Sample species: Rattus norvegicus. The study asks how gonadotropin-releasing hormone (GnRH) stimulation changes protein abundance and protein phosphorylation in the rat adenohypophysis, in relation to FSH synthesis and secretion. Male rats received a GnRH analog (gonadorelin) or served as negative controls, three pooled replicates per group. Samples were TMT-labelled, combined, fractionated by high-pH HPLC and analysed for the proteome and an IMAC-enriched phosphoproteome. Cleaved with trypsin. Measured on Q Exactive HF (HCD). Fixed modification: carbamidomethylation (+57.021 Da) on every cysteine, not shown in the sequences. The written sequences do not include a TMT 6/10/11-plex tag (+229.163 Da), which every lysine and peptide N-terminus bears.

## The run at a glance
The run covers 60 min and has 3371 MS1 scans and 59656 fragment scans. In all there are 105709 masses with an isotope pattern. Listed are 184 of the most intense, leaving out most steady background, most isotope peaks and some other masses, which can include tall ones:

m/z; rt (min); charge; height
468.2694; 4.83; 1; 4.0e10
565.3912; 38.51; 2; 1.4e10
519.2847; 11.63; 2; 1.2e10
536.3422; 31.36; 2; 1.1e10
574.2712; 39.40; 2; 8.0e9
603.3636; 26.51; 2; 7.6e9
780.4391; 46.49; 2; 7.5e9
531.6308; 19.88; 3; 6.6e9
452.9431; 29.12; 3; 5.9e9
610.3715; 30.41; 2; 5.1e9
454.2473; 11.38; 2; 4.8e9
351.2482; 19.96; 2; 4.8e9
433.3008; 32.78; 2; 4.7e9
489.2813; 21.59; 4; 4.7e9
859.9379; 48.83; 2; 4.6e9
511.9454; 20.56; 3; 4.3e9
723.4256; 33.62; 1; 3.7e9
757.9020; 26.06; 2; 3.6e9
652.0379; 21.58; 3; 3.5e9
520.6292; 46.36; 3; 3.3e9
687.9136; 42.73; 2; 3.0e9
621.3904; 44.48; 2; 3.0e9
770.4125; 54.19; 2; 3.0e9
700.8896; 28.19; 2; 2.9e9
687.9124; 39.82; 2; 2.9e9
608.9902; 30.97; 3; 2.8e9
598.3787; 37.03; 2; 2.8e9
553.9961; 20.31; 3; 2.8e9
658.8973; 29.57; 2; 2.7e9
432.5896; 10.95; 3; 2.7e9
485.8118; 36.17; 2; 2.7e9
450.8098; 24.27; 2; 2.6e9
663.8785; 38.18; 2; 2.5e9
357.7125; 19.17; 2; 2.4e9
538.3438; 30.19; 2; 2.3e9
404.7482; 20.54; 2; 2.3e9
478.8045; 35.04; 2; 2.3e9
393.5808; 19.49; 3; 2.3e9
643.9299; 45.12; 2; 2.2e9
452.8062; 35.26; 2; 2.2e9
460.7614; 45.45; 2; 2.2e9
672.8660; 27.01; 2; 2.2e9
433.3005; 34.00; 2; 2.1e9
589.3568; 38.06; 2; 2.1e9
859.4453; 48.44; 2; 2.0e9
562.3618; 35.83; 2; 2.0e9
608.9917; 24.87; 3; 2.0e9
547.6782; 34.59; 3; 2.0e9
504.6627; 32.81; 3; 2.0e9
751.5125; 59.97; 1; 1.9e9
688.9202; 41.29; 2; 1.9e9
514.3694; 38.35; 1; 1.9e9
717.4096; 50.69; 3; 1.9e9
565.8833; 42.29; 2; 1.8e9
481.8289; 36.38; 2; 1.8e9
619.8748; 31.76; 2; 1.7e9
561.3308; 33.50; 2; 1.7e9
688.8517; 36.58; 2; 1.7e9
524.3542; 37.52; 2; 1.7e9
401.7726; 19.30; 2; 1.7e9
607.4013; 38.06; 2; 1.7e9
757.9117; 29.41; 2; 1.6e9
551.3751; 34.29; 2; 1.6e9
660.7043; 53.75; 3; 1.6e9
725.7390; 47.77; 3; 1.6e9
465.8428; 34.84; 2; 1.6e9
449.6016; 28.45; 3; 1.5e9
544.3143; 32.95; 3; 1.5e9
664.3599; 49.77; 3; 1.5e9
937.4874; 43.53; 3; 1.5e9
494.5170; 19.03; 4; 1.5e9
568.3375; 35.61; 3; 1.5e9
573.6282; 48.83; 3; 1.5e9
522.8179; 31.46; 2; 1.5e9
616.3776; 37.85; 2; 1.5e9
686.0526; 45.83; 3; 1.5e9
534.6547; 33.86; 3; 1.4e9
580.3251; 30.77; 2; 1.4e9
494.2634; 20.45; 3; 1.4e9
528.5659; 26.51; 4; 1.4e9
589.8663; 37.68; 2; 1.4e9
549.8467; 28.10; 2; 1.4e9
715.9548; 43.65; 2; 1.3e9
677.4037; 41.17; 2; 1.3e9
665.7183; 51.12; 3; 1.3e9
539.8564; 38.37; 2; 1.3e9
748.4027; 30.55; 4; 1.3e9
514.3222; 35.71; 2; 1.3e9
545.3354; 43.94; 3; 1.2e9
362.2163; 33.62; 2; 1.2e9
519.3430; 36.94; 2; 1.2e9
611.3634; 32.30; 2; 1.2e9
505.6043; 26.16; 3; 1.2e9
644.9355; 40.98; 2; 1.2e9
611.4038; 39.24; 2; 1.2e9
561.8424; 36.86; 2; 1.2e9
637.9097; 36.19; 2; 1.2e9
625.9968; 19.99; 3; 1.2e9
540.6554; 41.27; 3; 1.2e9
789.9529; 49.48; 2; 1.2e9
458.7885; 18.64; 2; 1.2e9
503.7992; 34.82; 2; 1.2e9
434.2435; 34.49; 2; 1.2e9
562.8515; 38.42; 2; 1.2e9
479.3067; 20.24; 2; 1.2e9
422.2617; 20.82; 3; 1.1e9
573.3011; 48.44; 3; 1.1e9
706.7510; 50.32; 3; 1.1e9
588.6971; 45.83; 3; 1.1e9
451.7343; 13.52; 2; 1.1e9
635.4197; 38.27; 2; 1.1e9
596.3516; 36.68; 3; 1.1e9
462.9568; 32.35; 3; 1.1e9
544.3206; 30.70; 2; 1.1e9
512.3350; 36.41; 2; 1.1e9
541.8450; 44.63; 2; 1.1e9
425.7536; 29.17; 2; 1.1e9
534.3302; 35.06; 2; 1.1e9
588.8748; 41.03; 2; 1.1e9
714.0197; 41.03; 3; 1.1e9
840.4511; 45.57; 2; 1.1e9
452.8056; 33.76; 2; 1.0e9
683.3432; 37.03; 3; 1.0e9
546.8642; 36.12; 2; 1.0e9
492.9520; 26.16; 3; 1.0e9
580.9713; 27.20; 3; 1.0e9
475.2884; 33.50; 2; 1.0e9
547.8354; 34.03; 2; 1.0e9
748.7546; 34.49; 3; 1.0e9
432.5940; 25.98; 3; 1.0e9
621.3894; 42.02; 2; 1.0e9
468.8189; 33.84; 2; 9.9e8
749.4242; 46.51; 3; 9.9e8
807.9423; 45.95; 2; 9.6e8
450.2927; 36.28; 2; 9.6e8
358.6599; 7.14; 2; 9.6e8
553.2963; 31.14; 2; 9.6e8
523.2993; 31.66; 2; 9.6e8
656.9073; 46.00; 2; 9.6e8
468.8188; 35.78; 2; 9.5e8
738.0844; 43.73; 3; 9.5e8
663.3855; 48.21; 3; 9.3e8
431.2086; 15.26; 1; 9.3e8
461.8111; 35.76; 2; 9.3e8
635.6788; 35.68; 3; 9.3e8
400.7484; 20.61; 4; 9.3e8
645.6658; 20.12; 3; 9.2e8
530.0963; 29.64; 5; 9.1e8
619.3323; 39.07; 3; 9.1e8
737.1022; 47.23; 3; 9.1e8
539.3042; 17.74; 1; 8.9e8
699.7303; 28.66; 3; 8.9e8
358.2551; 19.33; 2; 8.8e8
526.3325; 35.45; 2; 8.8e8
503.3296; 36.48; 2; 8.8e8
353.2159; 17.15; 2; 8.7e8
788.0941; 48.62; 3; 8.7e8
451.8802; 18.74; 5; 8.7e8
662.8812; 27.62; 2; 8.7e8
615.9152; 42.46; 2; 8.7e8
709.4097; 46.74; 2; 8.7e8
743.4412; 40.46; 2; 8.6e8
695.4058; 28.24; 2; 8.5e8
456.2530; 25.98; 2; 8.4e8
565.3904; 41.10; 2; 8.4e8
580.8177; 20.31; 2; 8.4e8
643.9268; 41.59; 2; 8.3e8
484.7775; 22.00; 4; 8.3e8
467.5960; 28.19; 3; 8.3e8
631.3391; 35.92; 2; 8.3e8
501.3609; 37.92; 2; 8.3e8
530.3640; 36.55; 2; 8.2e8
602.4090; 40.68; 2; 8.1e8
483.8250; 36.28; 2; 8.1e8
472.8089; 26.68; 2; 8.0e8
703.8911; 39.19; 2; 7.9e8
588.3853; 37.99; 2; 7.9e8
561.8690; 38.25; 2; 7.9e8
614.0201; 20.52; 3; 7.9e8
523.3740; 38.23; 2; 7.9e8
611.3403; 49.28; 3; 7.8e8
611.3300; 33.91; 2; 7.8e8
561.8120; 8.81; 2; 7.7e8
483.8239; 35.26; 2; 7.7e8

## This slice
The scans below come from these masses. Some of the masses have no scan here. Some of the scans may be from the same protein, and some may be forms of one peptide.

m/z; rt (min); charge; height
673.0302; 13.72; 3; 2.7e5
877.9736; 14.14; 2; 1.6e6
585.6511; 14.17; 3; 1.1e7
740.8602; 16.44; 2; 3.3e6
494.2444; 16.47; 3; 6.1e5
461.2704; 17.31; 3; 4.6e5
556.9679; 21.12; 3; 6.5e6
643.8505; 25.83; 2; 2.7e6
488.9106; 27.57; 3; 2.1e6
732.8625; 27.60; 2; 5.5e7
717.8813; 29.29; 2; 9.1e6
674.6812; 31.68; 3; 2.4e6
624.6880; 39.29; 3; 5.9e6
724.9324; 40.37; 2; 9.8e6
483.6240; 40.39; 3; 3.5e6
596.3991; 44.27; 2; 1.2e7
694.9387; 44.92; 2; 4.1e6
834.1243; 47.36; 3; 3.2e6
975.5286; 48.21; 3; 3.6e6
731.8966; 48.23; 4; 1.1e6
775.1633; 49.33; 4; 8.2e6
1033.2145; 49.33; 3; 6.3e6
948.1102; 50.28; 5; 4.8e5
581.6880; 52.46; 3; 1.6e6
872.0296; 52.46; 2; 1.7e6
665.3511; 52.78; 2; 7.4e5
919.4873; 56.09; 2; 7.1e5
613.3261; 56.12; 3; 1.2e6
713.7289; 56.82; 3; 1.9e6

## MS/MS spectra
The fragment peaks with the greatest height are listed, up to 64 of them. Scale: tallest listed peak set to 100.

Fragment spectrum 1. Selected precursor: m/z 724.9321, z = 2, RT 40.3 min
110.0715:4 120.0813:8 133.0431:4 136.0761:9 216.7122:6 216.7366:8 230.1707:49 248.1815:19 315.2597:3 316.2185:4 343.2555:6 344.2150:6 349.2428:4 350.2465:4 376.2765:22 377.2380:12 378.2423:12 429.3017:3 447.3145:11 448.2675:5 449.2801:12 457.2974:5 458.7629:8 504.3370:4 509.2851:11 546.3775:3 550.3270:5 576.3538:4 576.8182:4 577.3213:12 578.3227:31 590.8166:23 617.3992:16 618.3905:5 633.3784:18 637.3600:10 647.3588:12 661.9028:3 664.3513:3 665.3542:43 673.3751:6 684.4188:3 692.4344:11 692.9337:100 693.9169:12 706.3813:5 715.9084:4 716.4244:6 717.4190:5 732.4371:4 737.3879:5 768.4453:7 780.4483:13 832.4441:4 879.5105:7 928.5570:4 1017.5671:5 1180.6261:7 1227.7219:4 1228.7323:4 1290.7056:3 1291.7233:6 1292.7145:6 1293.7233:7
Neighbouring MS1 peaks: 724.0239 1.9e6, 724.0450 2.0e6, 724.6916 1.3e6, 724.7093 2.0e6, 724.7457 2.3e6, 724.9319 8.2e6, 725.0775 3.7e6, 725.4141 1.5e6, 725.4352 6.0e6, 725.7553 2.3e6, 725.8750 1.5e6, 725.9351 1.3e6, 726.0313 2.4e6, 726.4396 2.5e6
Peaks accounted for: 230.1707 = intact tag | 316.2185 = a1 | 344.2150 = b1 | 376.2765 = y1 | 429.3017 = a2 | 457.2974 = b2 | 504.3370 = y2 | 692.9337 = p-CH4SO²⁺ | 716.4244 = p-NH3²⁺ | 717.4190 = b4 | 768.4453 = b5-CH4SO | 832.4441 = b5
Interpretation: NLM[+15.9949]IDIQK
Probability: 90%
Also possible: nothing close
From: Cell adhesion molecule 1 (Cadm1, Q6AYP5)

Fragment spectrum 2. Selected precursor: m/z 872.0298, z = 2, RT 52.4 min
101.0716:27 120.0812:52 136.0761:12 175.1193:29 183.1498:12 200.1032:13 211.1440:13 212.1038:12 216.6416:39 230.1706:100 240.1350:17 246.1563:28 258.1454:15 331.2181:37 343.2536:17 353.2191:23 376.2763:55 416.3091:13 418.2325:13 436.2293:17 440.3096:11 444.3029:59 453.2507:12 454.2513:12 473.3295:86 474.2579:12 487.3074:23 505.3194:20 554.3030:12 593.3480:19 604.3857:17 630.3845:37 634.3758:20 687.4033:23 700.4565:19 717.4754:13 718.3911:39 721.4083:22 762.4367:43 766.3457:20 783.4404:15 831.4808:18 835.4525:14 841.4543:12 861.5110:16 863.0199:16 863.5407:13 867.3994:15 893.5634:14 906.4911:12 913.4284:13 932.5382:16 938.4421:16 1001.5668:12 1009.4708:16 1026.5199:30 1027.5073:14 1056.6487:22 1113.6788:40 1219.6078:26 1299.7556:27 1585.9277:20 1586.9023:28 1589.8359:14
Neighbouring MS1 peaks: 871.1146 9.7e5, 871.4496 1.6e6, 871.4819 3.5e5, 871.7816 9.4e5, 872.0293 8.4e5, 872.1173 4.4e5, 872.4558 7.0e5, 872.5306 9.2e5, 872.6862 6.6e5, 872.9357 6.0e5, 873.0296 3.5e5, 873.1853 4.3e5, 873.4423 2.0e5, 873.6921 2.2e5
Peaks accounted for: 230.1706 = intact tag | 331.2181 = b1 | 376.2763 = y1 | 416.3091 = a2 | 444.3029 = b2 | 487.3074 = y2-H2O | 505.3194 = y2 | 604.3857 = y3 | 630.3845 = b3 | 687.4033 = b4 | 717.4754 = y4 | 863.0199 = p-H2O²⁺ | 1056.6487 = y7 | 1113.6788 = y8 | 1299.7556 = y9
Interpretation: TIWGPLELVEK
Probability: 99%
Also possible: nothing close
From: RUN and FYVE domain containing 2 (Rufy2, A0A0G2K4D6)
Further peaks fit a co-eluting peptide: GSLFQVASLQDCFLQQSEPLAATGTGDFNR (4+, m/z 872.44): 175.1193 = y1 | 436.2293 = y3 | 634.3758 = b4 | 762.4367 = b5 | 766.3457 = y7 | 861.5110 = b6 | 867.3994 = y8 | 932.5382 = b7 | 1009.4708 = y10 | 1219.6078 = y12

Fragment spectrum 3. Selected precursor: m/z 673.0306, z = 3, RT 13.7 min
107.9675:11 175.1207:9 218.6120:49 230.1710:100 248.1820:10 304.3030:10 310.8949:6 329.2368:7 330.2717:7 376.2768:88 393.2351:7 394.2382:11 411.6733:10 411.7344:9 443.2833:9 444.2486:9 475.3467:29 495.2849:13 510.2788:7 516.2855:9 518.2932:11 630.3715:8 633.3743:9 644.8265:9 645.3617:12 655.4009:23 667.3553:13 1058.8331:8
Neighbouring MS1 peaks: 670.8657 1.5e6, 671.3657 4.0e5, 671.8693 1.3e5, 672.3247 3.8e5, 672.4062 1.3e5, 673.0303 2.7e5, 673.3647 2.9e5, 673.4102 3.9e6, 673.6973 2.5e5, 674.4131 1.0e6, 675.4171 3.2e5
Peaks accounted for: nothing assigned
Interpretation: unidentified

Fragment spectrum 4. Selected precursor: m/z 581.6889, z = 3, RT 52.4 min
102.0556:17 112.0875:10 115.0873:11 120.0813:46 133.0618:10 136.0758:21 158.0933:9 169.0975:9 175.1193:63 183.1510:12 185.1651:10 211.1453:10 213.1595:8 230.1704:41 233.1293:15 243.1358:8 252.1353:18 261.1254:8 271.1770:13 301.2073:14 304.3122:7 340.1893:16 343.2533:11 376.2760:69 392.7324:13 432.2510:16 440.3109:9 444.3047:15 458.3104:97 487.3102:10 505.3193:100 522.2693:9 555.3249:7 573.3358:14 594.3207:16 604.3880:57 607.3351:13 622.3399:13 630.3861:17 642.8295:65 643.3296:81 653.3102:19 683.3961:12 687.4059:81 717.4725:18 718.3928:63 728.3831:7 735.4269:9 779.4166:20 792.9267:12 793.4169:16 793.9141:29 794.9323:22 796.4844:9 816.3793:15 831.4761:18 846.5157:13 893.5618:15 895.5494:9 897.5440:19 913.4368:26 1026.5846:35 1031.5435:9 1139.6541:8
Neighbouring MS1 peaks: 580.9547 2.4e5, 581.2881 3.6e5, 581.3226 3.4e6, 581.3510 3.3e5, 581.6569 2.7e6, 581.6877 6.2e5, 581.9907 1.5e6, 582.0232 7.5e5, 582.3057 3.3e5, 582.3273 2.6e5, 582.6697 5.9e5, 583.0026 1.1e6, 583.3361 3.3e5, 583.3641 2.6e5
The same neutral mass as scan 2, in a different charge state and at about the same time. Shared peaks include scan 2's b2, b3, b4, y1, y2, y3 and y4.
Peaks accounted for: 102.0556 = E immonium | 230.1704 = intact tag | 340.1893 = int(PLE) | 376.2760 = y1 | 444.3047 = b2 | 487.3102 = y2-H2O | 505.3193 = y2 | 604.3880 = y3 | 630.3861 = b3 | 687.4059 = b4 | 717.4725 = y4 | 846.5157 = y5 | 897.5440 = b6 | 1026.5846 = b7
Interpretation: TIWGPLELVEK
Probability: 99%
Also possible: nothing close
From: RUN and FYVE domain containing 2 (Rufy2, A0A0G2K4D6)

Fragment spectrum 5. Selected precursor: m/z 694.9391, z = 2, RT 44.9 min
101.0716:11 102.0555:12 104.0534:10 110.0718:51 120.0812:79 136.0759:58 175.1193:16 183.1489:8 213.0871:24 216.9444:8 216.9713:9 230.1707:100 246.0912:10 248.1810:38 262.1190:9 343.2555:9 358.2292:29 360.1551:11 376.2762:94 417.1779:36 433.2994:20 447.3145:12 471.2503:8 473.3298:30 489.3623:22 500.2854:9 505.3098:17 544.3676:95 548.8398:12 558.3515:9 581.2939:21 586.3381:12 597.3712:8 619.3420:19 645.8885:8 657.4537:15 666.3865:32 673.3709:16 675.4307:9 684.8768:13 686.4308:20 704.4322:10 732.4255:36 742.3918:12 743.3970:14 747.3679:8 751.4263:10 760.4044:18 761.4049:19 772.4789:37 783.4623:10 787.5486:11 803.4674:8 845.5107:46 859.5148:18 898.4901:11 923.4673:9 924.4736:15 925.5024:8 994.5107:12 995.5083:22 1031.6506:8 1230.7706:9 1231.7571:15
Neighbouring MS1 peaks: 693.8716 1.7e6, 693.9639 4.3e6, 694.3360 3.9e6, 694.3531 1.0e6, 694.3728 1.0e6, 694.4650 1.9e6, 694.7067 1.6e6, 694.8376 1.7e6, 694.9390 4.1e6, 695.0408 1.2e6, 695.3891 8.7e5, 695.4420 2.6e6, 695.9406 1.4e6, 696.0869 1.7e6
Peaks accounted for: 101.0716 = Q immonium | 120.0812 = F immonium | 230.1707 = intact tag | 358.2292 = b1 | 376.2762 = y1 | 447.3145 = y2 | 544.3676 = y3 | 619.3420 = b3 | 657.4537 = y4 | 686.4308 = p-NH3²⁺ | 704.4322 = a4 | 732.4255 = b4 | 845.5107 = b5 | 1031.6506 = y7
Interpretation: QFNLIPAK
Probability: 99%
Also possible: nothing close
From: Calmodulin-regulated spectrin-associated protein 1 (Camsap1, D3Z8E6)

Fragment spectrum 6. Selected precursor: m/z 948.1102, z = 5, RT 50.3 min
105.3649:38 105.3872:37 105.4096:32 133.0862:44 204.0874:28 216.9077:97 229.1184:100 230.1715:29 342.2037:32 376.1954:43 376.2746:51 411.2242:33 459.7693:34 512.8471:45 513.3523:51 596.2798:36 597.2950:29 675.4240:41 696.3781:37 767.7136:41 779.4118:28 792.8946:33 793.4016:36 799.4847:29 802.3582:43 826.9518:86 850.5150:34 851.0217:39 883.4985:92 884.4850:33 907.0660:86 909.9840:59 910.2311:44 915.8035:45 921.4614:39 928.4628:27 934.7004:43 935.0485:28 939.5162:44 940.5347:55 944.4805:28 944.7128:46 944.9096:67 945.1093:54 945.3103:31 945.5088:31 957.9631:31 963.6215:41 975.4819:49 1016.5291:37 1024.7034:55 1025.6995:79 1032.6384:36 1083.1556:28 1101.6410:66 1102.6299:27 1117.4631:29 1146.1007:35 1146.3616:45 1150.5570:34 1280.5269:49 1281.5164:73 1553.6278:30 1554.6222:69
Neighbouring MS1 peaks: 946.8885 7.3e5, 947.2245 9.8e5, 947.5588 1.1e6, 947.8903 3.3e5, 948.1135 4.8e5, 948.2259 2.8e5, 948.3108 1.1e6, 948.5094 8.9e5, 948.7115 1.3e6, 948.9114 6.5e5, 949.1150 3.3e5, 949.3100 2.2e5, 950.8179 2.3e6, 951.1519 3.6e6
Peaks accounted for: 230.1715 = intact tag | 376.2746 = y1 | 459.7693 = b4²⁺ | 675.4240 = y4 | 792.8946 = b9²⁺ | 793.4016 = b9²⁺ 13C | 850.5150 = y11²⁺ | 851.0217 = y11²⁺ 13C | 907.0660 = y12²⁺ | 944.7128 = p-NH3⁵⁺ | 944.9096 = p-NH3⁵⁺ 13C | 945.1093 = p-NH3⁵⁺ 13C2 | 945.3103 = p-NH3⁵⁺ 13C3 | 957.9631 = b12²⁺ | 963.6215 = y13²⁺ | 975.4819 = b21³⁺ | 1101.6410 = y8 | 1150.5570 = b16²⁺
Interpretation: ESKDENFFESQDSINALCTHLLQLKPITDLGEK
Probability: 90%
Also possible: nothing close
From: Damage-control phosphatase ARMT1 (Armt1, Q6AYT5)

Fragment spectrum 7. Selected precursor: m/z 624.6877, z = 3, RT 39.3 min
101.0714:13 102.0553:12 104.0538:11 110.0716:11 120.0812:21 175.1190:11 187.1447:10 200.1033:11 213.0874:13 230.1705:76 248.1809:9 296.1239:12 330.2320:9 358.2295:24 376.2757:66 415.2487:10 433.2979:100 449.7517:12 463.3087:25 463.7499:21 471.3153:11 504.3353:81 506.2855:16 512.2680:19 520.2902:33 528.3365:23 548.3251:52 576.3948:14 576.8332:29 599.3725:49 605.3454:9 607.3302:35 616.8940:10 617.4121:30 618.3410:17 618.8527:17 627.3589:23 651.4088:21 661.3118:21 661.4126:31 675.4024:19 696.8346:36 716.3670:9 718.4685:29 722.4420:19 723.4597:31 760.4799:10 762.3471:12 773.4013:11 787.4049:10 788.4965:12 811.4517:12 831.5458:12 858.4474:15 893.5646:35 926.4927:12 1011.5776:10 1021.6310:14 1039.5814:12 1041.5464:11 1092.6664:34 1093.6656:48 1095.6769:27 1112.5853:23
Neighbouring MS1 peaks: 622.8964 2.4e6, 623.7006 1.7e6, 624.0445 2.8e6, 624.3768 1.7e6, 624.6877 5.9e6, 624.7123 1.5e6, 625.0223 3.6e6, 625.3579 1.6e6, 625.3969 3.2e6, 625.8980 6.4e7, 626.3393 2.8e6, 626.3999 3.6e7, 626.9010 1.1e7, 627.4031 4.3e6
Peaks accounted for: 101.0714 = Q immonium | 102.0553 = E immonium | 230.1705 = intact tag | 376.2757 = y1 | 433.2979 = y2 | 471.3153 = b2 | 548.3251 = y3 | 599.3725 = b3 | 661.4126 = y4 | 760.4799 = y5 | 811.4517 = b5 | 1041.5464 = b7 | 1112.5853 = b8
Interpretation: LQQPDTEAVLN[+0.9840]GK
Probability: 98%
Also possible: nothing close
From: Methylosome subunit pICln (Clns1a, Q04753)

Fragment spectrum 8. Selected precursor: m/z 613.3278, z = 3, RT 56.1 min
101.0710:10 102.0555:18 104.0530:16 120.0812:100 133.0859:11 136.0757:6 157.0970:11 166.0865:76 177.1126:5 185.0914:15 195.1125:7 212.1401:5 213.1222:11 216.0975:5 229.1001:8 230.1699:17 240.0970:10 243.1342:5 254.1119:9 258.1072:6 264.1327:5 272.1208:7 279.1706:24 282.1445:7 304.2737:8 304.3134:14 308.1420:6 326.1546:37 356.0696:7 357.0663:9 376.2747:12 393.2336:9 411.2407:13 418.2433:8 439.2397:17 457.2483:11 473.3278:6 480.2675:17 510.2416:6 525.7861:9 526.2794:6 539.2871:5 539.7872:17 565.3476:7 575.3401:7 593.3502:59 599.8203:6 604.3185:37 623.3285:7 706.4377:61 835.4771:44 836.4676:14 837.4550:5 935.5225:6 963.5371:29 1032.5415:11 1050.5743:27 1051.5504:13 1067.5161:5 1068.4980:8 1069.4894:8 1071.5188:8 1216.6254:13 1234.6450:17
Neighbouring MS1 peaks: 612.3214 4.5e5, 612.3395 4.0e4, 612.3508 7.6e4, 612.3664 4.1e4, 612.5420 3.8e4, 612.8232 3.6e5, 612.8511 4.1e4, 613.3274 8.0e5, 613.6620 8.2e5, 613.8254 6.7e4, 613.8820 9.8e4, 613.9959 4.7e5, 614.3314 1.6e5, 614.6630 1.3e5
Peaks accounted for: 101.0710 = Q immonium | 102.0555 = E immonium | 104.0530 = M immonium | 120.0812 = F immonium | 136.0757 = Y immonium | 157.0970 = int(SP-CO) | 166.0865 = y1 | 185.0914 = int(SP) | 195.1125 = int(PP) | 216.0975 = int(QS) | 229.1001 = int(PM) | 230.1699 = intact tag | 240.0970 = int(EQ-H2O) | 243.1342 = int(LE) | 258.1072 = int(EQ) | 264.1327 = int(PSP-H2O) | 279.1706 = y2 | 282.1445 = int(PSP) | 326.1546 = int(PPM) | 393.2336 = b1 | 439.2397 = int(PPML) | 480.2675 = b2 | 510.2416 = int(PSPPM) | 575.3401 = b3-H2O | 593.3502 = b3 | 604.3185 = y5 | 706.4377 = b4 | 835.4771 = b5 | 963.5371 = b6 | 1050.5743 = b7 | 1234.6450 = b9
Interpretation: YSILEQSPSPPMLF
Probability: 99%
Also possible: nothing close
From: Desmocollin 2 (Dsc2, D3ZJR7)

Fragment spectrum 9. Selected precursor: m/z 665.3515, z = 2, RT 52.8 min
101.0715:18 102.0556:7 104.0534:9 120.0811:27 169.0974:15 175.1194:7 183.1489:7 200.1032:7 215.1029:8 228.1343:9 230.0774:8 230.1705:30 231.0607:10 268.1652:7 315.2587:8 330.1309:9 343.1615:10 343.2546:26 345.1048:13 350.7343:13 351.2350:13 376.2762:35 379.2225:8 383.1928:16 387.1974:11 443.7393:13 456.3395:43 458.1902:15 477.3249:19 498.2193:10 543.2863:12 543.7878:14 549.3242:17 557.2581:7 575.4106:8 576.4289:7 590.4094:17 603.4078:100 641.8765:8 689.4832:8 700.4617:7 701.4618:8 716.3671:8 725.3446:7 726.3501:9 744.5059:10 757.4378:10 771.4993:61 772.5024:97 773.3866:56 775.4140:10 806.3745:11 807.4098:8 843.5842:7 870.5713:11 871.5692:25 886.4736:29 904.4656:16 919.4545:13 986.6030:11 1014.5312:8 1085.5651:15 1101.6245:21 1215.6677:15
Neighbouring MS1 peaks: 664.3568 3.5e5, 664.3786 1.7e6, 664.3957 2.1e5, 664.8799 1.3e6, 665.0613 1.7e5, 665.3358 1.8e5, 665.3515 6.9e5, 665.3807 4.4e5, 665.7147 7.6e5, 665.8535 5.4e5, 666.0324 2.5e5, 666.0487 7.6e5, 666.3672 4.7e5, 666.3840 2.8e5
Peaks accounted for: nothing assigned
Interpretation: no peptide assigned

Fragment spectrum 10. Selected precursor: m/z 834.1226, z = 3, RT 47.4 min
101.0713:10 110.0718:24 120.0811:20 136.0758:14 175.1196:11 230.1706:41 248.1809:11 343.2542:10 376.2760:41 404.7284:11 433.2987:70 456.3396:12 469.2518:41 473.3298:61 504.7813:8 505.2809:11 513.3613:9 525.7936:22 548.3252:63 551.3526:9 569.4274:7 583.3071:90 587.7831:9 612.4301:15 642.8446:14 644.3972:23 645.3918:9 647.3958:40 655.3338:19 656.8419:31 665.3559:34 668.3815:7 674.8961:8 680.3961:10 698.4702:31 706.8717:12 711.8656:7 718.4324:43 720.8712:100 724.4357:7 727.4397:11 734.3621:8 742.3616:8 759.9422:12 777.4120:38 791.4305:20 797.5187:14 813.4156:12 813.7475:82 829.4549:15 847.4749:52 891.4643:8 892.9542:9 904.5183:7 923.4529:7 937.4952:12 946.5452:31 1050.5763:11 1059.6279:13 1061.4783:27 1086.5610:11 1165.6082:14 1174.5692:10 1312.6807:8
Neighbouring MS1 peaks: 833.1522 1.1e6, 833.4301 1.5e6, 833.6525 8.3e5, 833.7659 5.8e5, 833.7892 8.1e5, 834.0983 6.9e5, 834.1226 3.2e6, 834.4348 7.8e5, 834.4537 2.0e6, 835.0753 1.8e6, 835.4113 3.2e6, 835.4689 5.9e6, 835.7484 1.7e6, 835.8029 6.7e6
Peaks accounted for: 101.0713 = Q immonium | 110.0718 = H immonium | 120.0811 = F immonium | 230.1706 = intact tag | 376.2760 = y1 | 404.7284 = b5²⁺ | 433.2987 = y2 | 469.2518 = b6²⁺ | 525.7936 = b7²⁺ | 548.3252 = y3 | 551.3526 = b3 | 583.3071 = b8²⁺ | 647.3958 = y4 | 656.8419 = b9²⁺ | 680.3961 = b4 | 711.8656 = b10-H2O²⁺ | 718.4324 = y5 | 720.8712 = b10²⁺ | 777.4120 = b11²⁺ | 791.4305 = b5-NH3 | 847.4749 = y6 | 891.4643 = b13²⁺ | 937.4952 = b6 | 946.5452 = y7 | 1050.5763 = b7 | 1059.6279 = y8 | 1165.6082 = b8 | 1312.6807 = b9
Interpretation: ALHEQEIDFQLVEAVDGK picked at isotope +1
Probability: 99%
Also possible: nothing close
From: procollagen galactosyltransferase (Colgalt1, A6K9X0)

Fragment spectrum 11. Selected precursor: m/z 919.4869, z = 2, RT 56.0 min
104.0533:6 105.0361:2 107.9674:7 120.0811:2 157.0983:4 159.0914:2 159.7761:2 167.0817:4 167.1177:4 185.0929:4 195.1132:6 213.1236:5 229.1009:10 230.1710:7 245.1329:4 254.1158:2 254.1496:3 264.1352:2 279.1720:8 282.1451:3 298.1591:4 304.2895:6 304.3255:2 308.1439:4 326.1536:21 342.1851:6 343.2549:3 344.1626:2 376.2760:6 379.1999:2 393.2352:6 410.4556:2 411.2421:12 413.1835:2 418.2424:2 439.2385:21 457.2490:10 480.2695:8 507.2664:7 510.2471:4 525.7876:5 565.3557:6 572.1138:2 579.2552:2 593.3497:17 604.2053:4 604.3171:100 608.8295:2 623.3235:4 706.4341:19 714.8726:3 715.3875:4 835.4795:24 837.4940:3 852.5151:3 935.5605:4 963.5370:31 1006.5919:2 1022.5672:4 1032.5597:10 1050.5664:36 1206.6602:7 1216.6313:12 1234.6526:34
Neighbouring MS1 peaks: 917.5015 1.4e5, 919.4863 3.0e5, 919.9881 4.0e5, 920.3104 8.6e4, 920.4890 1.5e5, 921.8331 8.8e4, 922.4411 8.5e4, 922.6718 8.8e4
Same neutral mass as scan 8, in a different charge state and at about the same time. The peaks in common include that scan's b3, b4, b5, b6, b7, b9, y2 and y5.
Peaks accounted for: 104.0533 = M immonium | 120.0811 = F immonium | 157.0983 = int(SP-CO) | 167.0817 = int(SP-H2O) | 167.1177 = int(PP-CO) | 185.0929 = int(SP) | 195.1132 = int(PP) | 229.1009 = int(PM) | 230.1710 = intact tag | 245.1329 = int(ML) | 264.1352 = int(PSP-H2O) | 279.1720 = y2 | 282.1451 = int(PSP) | 326.1536 = int(PPM) | 342.1851 = int(PML) | 379.1999 = int(PSPP) | 393.2352 = b1 | 413.1835 = int(SPPM) | 439.2385 = int(PPML) | 480.2695 = b2 | 507.2664 = y4 | 565.3557 = a3 | 593.3497 = b3 | 604.3171 = y5 | 623.3235 = int(PSPPML) | 706.4341 = b4 | 835.4795 = b5 | 963.5370 = b6 | 1022.5672 = a7 | 1032.5597 = b7-H2O | 1050.5664 = b7 | 1206.6602 = a9 | 1216.6313 = b9-H2O | 1234.6526 = b9
Interpretation: YSILEQSPSPPMLF
Probability: 99%
Also possible: nothing close
From: Desmocollin 2 (Dsc2, D3ZJR7)

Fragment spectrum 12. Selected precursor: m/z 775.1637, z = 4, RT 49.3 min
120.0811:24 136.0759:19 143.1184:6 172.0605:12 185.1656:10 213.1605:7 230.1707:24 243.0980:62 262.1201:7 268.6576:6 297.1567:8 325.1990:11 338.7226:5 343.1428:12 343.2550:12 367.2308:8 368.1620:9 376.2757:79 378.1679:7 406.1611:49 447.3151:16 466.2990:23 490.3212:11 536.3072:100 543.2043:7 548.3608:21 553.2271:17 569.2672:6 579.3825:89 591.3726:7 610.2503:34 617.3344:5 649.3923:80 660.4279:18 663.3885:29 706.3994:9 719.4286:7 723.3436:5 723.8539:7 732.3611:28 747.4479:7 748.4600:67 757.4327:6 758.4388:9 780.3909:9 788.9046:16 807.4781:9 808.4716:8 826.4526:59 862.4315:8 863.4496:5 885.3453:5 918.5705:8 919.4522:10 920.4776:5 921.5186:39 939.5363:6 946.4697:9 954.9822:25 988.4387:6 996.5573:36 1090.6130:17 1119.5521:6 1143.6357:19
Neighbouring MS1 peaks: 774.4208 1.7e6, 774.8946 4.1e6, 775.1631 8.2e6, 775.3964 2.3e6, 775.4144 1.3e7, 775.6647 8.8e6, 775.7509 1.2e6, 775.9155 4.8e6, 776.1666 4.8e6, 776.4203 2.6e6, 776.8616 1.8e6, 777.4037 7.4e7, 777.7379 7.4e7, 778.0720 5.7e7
Peaks accounted for: 120.0811 = F immonium | 185.1656 = int(VI-CO) | 213.1605 = int(VI) | 230.1707 = intact tag | 262.1201 = int(FN) | 268.6576 = y2²⁺ | 325.1990 = y3²⁺ | 338.7226 = b4²⁺ | 343.1428 = int(PMN) | 367.2308 = b1 | 376.2757 = y1 | 466.2990 = b2 | 536.3072 = y2 | 543.2043 = int(PNTDD) | 579.3825 = b3 | 617.3344 = b9²⁺ | 649.3923 = y3 | 723.8539 = b11-NH3²⁺ | 732.3611 = b11²⁺ | 748.4600 = y4 | 780.3909 = b12-NH3²⁺ | 788.9046 = b12²⁺ | 807.4781 = b5 | 862.4315 = b13²⁺ | 918.5705 = y6 | 919.4522 = b14²⁺ | 921.5186 = b6 | 946.4697 = b15-NH3²⁺ | 954.9822 = b15²⁺ | 1090.6130 = y8
Interpretation: HVIPMNPNTDDLFNAVGDGIVLCK
Probability: 99%
Also possible: nothing close
From: Lymphocyte cytosolic protein 1 (Lcp1, A0A8I6G984)

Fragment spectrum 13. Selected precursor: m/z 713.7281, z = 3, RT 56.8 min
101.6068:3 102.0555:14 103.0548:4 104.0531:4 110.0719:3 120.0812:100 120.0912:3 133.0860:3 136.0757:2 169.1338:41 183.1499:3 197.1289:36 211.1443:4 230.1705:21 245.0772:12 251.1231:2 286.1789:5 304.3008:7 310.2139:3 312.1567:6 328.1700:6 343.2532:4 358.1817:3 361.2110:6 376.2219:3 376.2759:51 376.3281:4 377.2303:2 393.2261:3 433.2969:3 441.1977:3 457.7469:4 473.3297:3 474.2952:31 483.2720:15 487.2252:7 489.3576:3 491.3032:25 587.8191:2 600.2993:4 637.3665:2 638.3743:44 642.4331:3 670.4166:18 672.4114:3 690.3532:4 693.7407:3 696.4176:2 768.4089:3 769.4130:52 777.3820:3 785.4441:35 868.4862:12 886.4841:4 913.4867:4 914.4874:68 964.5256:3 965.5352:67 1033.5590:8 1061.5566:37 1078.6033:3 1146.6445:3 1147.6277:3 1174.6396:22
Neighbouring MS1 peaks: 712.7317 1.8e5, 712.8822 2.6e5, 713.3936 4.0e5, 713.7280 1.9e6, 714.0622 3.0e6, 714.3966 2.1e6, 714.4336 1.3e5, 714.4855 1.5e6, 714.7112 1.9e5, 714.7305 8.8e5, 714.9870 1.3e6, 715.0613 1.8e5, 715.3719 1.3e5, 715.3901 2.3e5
Peaks accounted for: 102.0555 = E immonium | 104.0531 = M immonium | 120.0812 = F immonium | 169.1338 = int(PV-CO) | 183.1499 = int(LP-CO) | 197.1289 = int(PV) | 211.1443 = int(LP) | 230.1705 = intact tag | 245.0772 = int(DE) | 310.2139 = int(LPV) | 312.1567 = int(PVD) | 328.1700 = int(PVM) | 361.2110 = b1 | 376.2759 = y1 | 441.1977 = int(PVDE) | 474.2952 = b2 | 483.2720 = y6²⁺ | 491.3032 = y2 | 638.3743 = y3 | 670.4166 = b4 | 769.4130 = y4 | 785.4441 = b5 | 868.4862 = y5 | 914.4874 = b6 | 965.5352 = y6 | 1033.5590 = a7 | 1061.5566 = b7 | 1146.6445 = a8 | 1174.6396 = b8
Interpretation: MLPVDEFLPVMFDK
Probability: 99%
Also possible: nothing close
From: procollagen galactosyltransferase (Colgalt1, A6K9X0)

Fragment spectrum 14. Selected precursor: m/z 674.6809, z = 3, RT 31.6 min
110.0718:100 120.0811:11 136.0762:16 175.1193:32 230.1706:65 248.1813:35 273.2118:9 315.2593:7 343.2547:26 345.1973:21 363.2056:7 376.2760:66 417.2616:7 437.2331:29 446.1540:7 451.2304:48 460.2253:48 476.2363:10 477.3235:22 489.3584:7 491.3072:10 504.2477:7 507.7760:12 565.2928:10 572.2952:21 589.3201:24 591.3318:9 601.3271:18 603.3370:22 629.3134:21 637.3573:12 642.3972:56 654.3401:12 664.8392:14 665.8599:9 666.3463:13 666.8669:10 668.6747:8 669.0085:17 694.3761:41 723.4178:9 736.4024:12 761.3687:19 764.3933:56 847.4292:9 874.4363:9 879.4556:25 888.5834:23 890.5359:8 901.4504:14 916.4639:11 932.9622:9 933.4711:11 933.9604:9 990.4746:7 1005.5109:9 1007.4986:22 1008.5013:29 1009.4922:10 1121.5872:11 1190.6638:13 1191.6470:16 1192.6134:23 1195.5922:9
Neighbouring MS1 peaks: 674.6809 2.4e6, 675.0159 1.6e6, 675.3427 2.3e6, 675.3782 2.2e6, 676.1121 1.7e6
Peaks accounted for: 110.0718 = H immonium | 136.0762 = Y immonium | 230.1706 = intact tag | 376.2760 = y1 | 451.2304 = b5²⁺ | 477.3235 = y2 | 507.7760 = b6²⁺ | 572.2952 = b7²⁺ | 601.3271 = b3 | 629.3134 = b8²⁺ | 637.3573 = y3 | 664.8392 = b9²⁺ | 668.6747 = p-H2O³⁺ | 669.0085 = p-NH3³⁺ | 694.3761 = y4 | 736.4024 = a4 | 764.3933 = b4 | 879.4556 = y6 | 901.4504 = b5 | 990.4746 = y7-H2O | 1008.5013 = y7 | 1121.5872 = y8
Interpretation: WANYHLENAGCTK
Probability: 99%
Also possible: nothing close
From: Lymphocyte cytosolic protein 1 (Lcp1, A0A8I6G984)

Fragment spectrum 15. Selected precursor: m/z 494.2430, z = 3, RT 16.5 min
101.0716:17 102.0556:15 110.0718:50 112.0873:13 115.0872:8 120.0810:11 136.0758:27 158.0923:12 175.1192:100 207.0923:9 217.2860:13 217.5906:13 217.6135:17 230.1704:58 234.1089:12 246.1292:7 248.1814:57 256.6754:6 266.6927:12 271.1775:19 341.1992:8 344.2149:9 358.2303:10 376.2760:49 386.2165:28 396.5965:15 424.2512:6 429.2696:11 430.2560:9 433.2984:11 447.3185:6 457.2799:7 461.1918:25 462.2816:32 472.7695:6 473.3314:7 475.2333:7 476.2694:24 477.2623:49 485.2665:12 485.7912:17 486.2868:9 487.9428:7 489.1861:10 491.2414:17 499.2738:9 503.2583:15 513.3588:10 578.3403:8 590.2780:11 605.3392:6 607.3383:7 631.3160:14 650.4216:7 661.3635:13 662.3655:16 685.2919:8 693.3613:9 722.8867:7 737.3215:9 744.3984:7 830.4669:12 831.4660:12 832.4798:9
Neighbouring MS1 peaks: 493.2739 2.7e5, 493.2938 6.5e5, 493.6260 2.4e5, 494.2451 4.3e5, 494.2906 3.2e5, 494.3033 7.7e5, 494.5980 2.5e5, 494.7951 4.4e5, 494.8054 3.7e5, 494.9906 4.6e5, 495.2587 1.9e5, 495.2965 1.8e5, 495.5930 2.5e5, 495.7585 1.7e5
Peaks accounted for: 101.0716 = Q immonium | 102.0556 = E immonium | 112.0873 = R-NH3 immonium | 158.0923 = y1-NH3 | 175.1192 = y1 | 230.1704 = intact tag | 430.2560 = b2 | 503.2583 = y4 | 590.2780 = b3 | 631.3160 = y5 | 737.3215 = b4 | 744.3984 = y6
Interpretation: AECM[+15.9949]LQQAER
Probability: 99%
Also possible: nothing close
From: Lymphocyte cytosolic protein 1 (Lcp1, A0A8I6G984)

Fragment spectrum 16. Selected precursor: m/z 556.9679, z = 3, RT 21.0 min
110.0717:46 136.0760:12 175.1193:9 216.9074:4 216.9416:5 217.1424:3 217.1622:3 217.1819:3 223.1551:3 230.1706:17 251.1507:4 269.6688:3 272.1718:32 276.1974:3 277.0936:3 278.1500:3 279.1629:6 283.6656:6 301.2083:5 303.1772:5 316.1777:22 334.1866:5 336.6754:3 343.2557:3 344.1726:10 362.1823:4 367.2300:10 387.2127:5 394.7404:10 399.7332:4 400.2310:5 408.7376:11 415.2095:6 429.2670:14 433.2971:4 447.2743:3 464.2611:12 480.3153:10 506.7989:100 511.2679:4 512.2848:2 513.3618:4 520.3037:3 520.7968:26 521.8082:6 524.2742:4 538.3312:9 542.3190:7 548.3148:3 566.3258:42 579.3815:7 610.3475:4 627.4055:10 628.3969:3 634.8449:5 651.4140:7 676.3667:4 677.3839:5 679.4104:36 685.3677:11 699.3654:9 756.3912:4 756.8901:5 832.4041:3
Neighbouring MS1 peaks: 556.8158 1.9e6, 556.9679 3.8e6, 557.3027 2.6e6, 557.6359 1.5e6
Peaks accounted for: 175.1193 = y1 | 230.1706 = intact tag | 272.1718 = y2 | 279.1629 = y4²⁺ | 336.6754 = y5²⁺ | 343.2557 = b1 | 513.3618 = b3 | 627.4055 = b4 | 634.8449 = b10²⁺ | 699.3654 = b11²⁺
Interpretation: LLGNPGSEDREPR
Probability: 90%
Also possible: nothing close
From: (3R)-3-hydroxyacyl-CoA dehydrogenase (Hsd17b8, Q6MGB5)

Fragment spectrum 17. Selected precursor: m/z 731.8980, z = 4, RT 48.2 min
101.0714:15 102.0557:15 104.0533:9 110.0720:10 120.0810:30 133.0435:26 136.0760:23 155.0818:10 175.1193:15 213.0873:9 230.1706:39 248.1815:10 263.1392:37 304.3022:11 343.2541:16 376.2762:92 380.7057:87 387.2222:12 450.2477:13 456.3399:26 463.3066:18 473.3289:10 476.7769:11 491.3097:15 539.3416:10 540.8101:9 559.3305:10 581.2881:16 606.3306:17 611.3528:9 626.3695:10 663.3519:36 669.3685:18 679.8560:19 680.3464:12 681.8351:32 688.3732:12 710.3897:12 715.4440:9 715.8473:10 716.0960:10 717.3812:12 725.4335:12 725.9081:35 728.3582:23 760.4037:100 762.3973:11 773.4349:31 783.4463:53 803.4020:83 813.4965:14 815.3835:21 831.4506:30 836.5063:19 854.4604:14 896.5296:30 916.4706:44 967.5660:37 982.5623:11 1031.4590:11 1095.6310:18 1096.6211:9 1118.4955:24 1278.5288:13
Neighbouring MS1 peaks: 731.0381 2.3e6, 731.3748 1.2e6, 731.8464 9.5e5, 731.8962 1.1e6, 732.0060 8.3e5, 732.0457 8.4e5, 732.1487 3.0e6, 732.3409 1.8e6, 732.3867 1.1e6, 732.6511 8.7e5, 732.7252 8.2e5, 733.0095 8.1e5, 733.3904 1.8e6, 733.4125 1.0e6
Peaks accounted for: 101.0714 = Q immonium | 102.0557 = E immonium | 230.1706 = intact tag | 343.2541 = b1 | 376.2762 = y1 | 380.7057 = y5²⁺ | 456.3399 = b2 | 606.3306 = y3 | 663.3519 = y4 | 760.4037 = y5 | 783.4463 = b5 | 896.5296 = b6 | 967.5660 = b7 | 1095.6310 = b8
Interpretation: ILPDDLAQQNLIVSNTEAPGDDK
Probability: 99%
Also possible: nothing close
From: Desmocollin 2 (Dsc2, D3ZJR7)

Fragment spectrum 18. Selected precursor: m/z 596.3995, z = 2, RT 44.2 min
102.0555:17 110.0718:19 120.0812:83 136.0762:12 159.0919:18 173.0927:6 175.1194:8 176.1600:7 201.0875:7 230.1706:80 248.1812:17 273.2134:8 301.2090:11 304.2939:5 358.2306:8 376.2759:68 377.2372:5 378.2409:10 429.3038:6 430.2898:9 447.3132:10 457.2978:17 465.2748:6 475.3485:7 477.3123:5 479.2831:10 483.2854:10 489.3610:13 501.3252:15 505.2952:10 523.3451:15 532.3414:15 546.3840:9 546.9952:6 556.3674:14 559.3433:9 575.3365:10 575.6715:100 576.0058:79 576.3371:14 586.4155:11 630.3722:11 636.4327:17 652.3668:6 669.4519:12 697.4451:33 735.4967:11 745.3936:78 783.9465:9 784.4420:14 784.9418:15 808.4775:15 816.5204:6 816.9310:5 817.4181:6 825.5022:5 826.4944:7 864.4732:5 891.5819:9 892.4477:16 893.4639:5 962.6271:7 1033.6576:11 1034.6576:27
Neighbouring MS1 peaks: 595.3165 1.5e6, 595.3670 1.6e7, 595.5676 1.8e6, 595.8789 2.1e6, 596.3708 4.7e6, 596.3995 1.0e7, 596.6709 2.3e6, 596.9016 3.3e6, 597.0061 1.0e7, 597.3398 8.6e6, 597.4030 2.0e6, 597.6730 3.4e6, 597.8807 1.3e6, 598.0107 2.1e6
Peaks accounted for: 120.0812 = F immonium | 230.1706 = intact tag | 273.2134 = a1 | 301.2090 = b1 | 358.2306 = b2 | 376.2759 = y1 | 429.3038 = a3 | 457.2978 = b3 | 523.3451 = y2 | 556.3674 = b4 | 636.4327 = y3 | 669.4519 = b5 | 735.4967 = y4 | 816.5204 = b6 | 891.5819 = y6
Interpretation: AGVVLFK
Probability: 99%
Also possible: nothing close
From: Damage-control phosphatase ARMT1 (Armt1, Q6AYT5)

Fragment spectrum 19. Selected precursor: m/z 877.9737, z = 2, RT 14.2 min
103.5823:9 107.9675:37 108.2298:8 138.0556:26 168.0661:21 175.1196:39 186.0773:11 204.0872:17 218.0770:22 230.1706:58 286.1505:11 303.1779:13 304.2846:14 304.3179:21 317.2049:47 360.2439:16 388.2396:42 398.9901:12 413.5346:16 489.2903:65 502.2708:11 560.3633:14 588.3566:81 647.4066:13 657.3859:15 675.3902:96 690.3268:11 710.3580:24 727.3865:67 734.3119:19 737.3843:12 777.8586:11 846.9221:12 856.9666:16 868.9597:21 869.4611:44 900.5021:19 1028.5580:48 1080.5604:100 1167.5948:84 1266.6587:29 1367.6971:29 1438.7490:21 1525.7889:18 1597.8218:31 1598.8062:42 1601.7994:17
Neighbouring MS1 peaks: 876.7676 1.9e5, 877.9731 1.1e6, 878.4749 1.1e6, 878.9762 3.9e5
Peaks accounted for: 175.1196 = y1 | 230.1706 = intact tag | 286.1505 = y2-NH3 | 303.1779 = y2 | 317.2049 = b1 | 360.2439 = a2 | 388.2396 = b2 | 489.2903 = b3 | 502.2708 = y4 | 560.3633 = a4 | 588.3566 = b4 | 657.3859 = b5-H2O | 675.3902 = b5 | 710.3580 = y6-NH3 | 727.3865 = y6 | 868.9597 = p-H2O²⁺ | 869.4611 = p-NH3²⁺ | 900.5021 = b7 | 1028.5580 = b8 | 1080.5604 = y9 | 1167.5948 = y10 | 1266.6587 = y11 | 1367.6971 = y12 | 1438.7490 = y13
Interpretation: SATVSPQQPQAQQR
Probability: 99%
Also possible: nothing close
From: RCG57450 (rCG_57450, A6JH59)

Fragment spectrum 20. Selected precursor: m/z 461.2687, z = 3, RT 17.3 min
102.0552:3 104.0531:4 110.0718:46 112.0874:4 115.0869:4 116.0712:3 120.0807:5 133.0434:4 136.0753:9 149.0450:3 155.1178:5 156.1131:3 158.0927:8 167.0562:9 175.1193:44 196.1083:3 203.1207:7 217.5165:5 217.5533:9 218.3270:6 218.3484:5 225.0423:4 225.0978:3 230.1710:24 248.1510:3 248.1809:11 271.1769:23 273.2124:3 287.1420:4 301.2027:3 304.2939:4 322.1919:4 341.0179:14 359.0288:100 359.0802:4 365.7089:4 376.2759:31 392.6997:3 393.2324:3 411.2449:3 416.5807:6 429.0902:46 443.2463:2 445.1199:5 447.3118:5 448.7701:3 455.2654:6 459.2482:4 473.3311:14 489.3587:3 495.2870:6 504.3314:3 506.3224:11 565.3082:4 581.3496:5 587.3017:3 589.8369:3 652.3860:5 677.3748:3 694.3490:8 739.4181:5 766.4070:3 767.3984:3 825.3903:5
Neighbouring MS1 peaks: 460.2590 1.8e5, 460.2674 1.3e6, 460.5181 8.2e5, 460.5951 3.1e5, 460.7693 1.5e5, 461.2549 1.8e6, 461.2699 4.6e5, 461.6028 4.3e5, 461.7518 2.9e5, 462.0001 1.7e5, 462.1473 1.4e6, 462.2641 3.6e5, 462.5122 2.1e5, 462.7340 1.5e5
Peaks accounted for: 110.0718 = H immonium | 112.0874 = R-NH3 immonium | 136.0753 = Y immonium | 158.0927 = y1-NH3 | 175.1193 = y1 | 230.1710 = intact tag | 322.1919 = b3²⁺ | 365.7089 = b4²⁺ | 393.2324 = b1 | 411.2449 = y3 | 455.2654 = p-H2O³⁺ | 495.2870 = y9²⁺ | 506.3224 = b2 | 581.3496 = y5 | 652.3860 = y6 | 739.4181 = y7
Interpretation: YIHSAGIVHR
Probability: 99%
Also possible: nothing close
From: Mitogen-activated protein kinase 13 (Mapk13, Q9WTY9)

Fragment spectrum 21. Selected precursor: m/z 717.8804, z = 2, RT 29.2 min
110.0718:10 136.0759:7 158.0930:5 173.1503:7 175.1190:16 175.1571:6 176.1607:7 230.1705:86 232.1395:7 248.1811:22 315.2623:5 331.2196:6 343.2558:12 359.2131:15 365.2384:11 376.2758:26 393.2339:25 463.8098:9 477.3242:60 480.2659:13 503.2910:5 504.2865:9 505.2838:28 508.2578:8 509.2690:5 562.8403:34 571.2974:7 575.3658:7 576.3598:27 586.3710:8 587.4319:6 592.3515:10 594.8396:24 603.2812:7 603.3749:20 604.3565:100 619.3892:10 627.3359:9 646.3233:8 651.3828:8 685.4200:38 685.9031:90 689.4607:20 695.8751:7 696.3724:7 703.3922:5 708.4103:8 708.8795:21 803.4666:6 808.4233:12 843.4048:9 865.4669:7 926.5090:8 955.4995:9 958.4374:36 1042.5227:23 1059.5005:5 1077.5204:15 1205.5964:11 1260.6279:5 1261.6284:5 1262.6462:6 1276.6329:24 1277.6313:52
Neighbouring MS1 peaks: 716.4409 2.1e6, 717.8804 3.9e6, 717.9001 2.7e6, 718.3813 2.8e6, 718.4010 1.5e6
Peaks accounted for: 136.0759 = Y immonium | 230.1705 = intact tag | 365.2384 = a1 | 376.2758 = y1 | 393.2339 = b1 | 477.3242 = y2 | 480.2659 = b2 | 592.3515 = y3 | 627.3359 = b3 | 708.8795 = p-H2O²⁺ | 808.4233 = y5 | 843.4048 = b5 | 955.4995 = y6 | 958.4374 = b6 | 1042.5227 = y7
Interpretation: YSFSEDTK
Probability: 99%
Also possible: nothing close
From: RCG57450 (rCG_57450, A6JH59)

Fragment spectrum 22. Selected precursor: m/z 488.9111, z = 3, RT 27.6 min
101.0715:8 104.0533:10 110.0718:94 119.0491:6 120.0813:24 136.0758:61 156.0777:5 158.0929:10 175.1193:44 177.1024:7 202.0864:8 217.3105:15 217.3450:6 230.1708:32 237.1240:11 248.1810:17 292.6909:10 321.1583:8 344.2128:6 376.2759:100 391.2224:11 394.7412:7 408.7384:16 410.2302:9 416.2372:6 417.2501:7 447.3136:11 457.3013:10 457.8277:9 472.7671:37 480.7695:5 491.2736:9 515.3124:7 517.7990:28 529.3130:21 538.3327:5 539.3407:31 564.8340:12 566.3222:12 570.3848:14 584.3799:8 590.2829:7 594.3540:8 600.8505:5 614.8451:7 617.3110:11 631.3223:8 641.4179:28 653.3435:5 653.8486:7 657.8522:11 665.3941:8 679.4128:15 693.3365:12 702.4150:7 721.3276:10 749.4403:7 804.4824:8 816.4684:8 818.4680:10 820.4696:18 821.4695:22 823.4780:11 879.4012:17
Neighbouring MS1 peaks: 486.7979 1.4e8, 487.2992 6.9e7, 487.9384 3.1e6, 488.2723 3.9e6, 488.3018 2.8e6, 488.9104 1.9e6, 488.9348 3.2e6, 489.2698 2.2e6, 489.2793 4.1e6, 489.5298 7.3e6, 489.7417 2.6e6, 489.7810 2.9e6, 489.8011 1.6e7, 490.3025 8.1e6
Relative to scan 15, the neutral mass is about 16.00 Da lighter. Shared peaks include that scan's b3, y1 and y5. Moved by the same mass: scan 15's b4 to 721.3276.
Peaks accounted for: 101.0715 = Q immonium | 104.0533 = M immonium | 158.0929 = y1-NH3 | 175.1193 = y1 | 230.1708 = intact tag | 590.2829 = b3 | 631.3223 = y5 | 721.3276 = b4
Interpretation: AECMLQQAER
Probability: 90%
Also possible: nothing close
From: Lymphocyte cytosolic protein 1 (Lcp1, A0A8I6G984)

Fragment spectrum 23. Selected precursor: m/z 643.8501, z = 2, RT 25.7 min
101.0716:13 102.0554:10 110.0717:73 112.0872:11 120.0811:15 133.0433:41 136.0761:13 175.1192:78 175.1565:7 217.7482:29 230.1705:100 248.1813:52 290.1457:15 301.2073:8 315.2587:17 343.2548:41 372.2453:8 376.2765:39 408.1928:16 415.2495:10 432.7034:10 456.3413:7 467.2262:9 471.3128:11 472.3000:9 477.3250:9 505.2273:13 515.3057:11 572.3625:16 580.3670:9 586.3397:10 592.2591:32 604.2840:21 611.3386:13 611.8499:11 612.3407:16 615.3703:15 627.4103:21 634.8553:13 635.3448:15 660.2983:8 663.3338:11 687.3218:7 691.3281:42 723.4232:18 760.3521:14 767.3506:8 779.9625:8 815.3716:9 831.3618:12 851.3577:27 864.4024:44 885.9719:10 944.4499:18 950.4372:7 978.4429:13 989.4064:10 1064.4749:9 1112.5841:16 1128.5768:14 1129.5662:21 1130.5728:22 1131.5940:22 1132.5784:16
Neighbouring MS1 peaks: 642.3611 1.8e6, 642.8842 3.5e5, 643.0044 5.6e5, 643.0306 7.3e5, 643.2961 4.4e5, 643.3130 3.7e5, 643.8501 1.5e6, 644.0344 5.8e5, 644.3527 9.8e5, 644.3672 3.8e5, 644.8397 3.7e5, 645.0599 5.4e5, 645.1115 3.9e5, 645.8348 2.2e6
Compared with scan 16, the neutral mass is about 382.20 Da lighter. Recurring here: that scan's b1, b4 and y1.
Peaks accounted for: 102.0554 = E immonium | 112.0872 = R-NH3 immonium | 175.1192 = y1 | 230.1705 = intact tag | 290.1457 = y2 | 315.2587 = a1 | 343.2548 = b1 | 456.3413 = b2 | 627.4103 = b4 | 634.8553 = p-H2O²⁺ | 635.3448 = p-NH3²⁺ | 660.2983 = y6 | 831.3618 = y8 | 944.4499 = y9 | 1112.5841 = b9
Interpretation: LLGNPGSEDR
Probability: 98%
Also possible: nothing close
From: (3R)-3-hydroxyacyl-CoA dehydrogenase (Hsd17b8, Q6MGB5)
Further peaks fit a co-eluting peptide: CDSVCVNPYHYER (3+, m/z 643.29): 467.2262 = y3 | 505.2273 = b2 | 592.2591 = b3 | 604.2840 = y4 | 691.3281 = b4 | 767.3506 = y5 | 851.3577 = b5 | 864.4024 = y6 | 950.4372 = b6 | 978.4429 = y7 | 1064.4749 = b7

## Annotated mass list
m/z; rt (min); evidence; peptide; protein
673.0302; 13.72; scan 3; no label; -
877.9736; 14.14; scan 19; SATVSPQQPQAQQR; RCG57450 (A6JH59)
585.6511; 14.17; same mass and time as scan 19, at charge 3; SATVSPQQPQAQQR; RCG57450 (A6JH59)
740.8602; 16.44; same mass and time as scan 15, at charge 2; AECM[+15.9949]LQQAER; Lcp1
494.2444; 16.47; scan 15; AECM[+15.9949]LQQAER; Lcp1
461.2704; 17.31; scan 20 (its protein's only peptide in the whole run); YIHSAGIVHR; Mapk13 (rests on one peptide)
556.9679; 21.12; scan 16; LLGNPGSEDREPR; Hsd17b8
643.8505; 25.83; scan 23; LLGNPGSEDR; Hsd17b8
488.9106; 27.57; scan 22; AECMLQQAER; Lcp1
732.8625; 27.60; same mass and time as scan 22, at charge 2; AECMLQQAER; Lcp1
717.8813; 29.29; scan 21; YSFSEDTK; RCG57450 (A6JH59)
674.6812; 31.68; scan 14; WANYHLENAGCTK; Lcp1
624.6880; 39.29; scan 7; LQQPDTEAVLN[+0.9840]GK; Clns1a
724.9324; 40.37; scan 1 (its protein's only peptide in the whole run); NLM[+15.9949]IDIQK; Cadm1 (rests on one peptide)
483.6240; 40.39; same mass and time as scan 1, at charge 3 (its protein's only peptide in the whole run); NLM[+15.9949]IDIQK; Cadm1 (rests on one peptide)
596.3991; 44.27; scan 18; AGVVLFK; Armt1
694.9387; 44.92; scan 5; QFNLIPAK; Camsap1
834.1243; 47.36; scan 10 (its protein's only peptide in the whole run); ALHEQEIDFQLVEAVDGK picked at isotope +1; Colgalt1 (rests on one peptide)
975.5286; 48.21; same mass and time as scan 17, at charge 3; ILPDDLAQQNLIVSNTEAPGDDK; Dsc2
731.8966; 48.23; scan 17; ILPDDLAQQNLIVSNTEAPGDDK; Dsc2
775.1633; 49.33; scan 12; HVIPMNPNTDDLFNAVGDGIVLCK; Lcp1
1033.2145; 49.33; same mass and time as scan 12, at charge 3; HVIPMNPNTDDLFNAVGDGIVLCK; Lcp1
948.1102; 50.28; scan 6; ESKDENFFESQDSINALCTHLLQLKPITDLGEK; Armt1
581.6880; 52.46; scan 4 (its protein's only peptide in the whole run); TIWGPLELVEK; Rufy2 (rests on one peptide)
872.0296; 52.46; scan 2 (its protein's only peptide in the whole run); TIWGPLELVEK; Rufy2 (rests on one peptide)
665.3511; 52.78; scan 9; no label; -
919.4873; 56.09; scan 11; YSILEQSPSPPMLF; Dsc2
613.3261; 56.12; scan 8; YSILEQSPSPPMLF; Dsc2
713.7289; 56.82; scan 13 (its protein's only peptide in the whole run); MLPVDEFLPVMFDK; Colgalt1 (rests on one peptide)

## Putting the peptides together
- Scans 6 and 18: 2 peptides of Damage-control phosphatase ARMT1 (Armt1, Q6AYT5). These scans cover residues 142-174 and 357-363 of its 439 residues.
- Scans 8, 11 and 17: 2 peptides of Desmocollin 2 (Dsc2, D3ZJR7). These scans cover residues 282-295 and 727-749 of its 902 residues.
- Scans 10 and 13: 2 peptides of procollagen galactosyltransferase (Colgalt1, A6K9X0). These scans cover residues 356-373 and 513-526 of its 617 residues.
- Scans 12, 14, 15 and 22: 3 peptides of Lymphocyte cytosolic protein 1 (Lcp1, A0A8I6G984). These scans cover residues 234-257, 365-377 and 426-435 of its 719 residues.
- Scans 16 and 23: 2 peptides of (3R)-3-hydroxyacyl-CoA dehydrogenase (Hsd17b8, Q6MGB5). These scans cover residues 52-64 of its 259 residues.
- Scans 19 and 21: 2 peptides of RCG57450 (rCG_57450, A6JH59). These scans cover residues 254-261 and 599-612 of its 684 residues.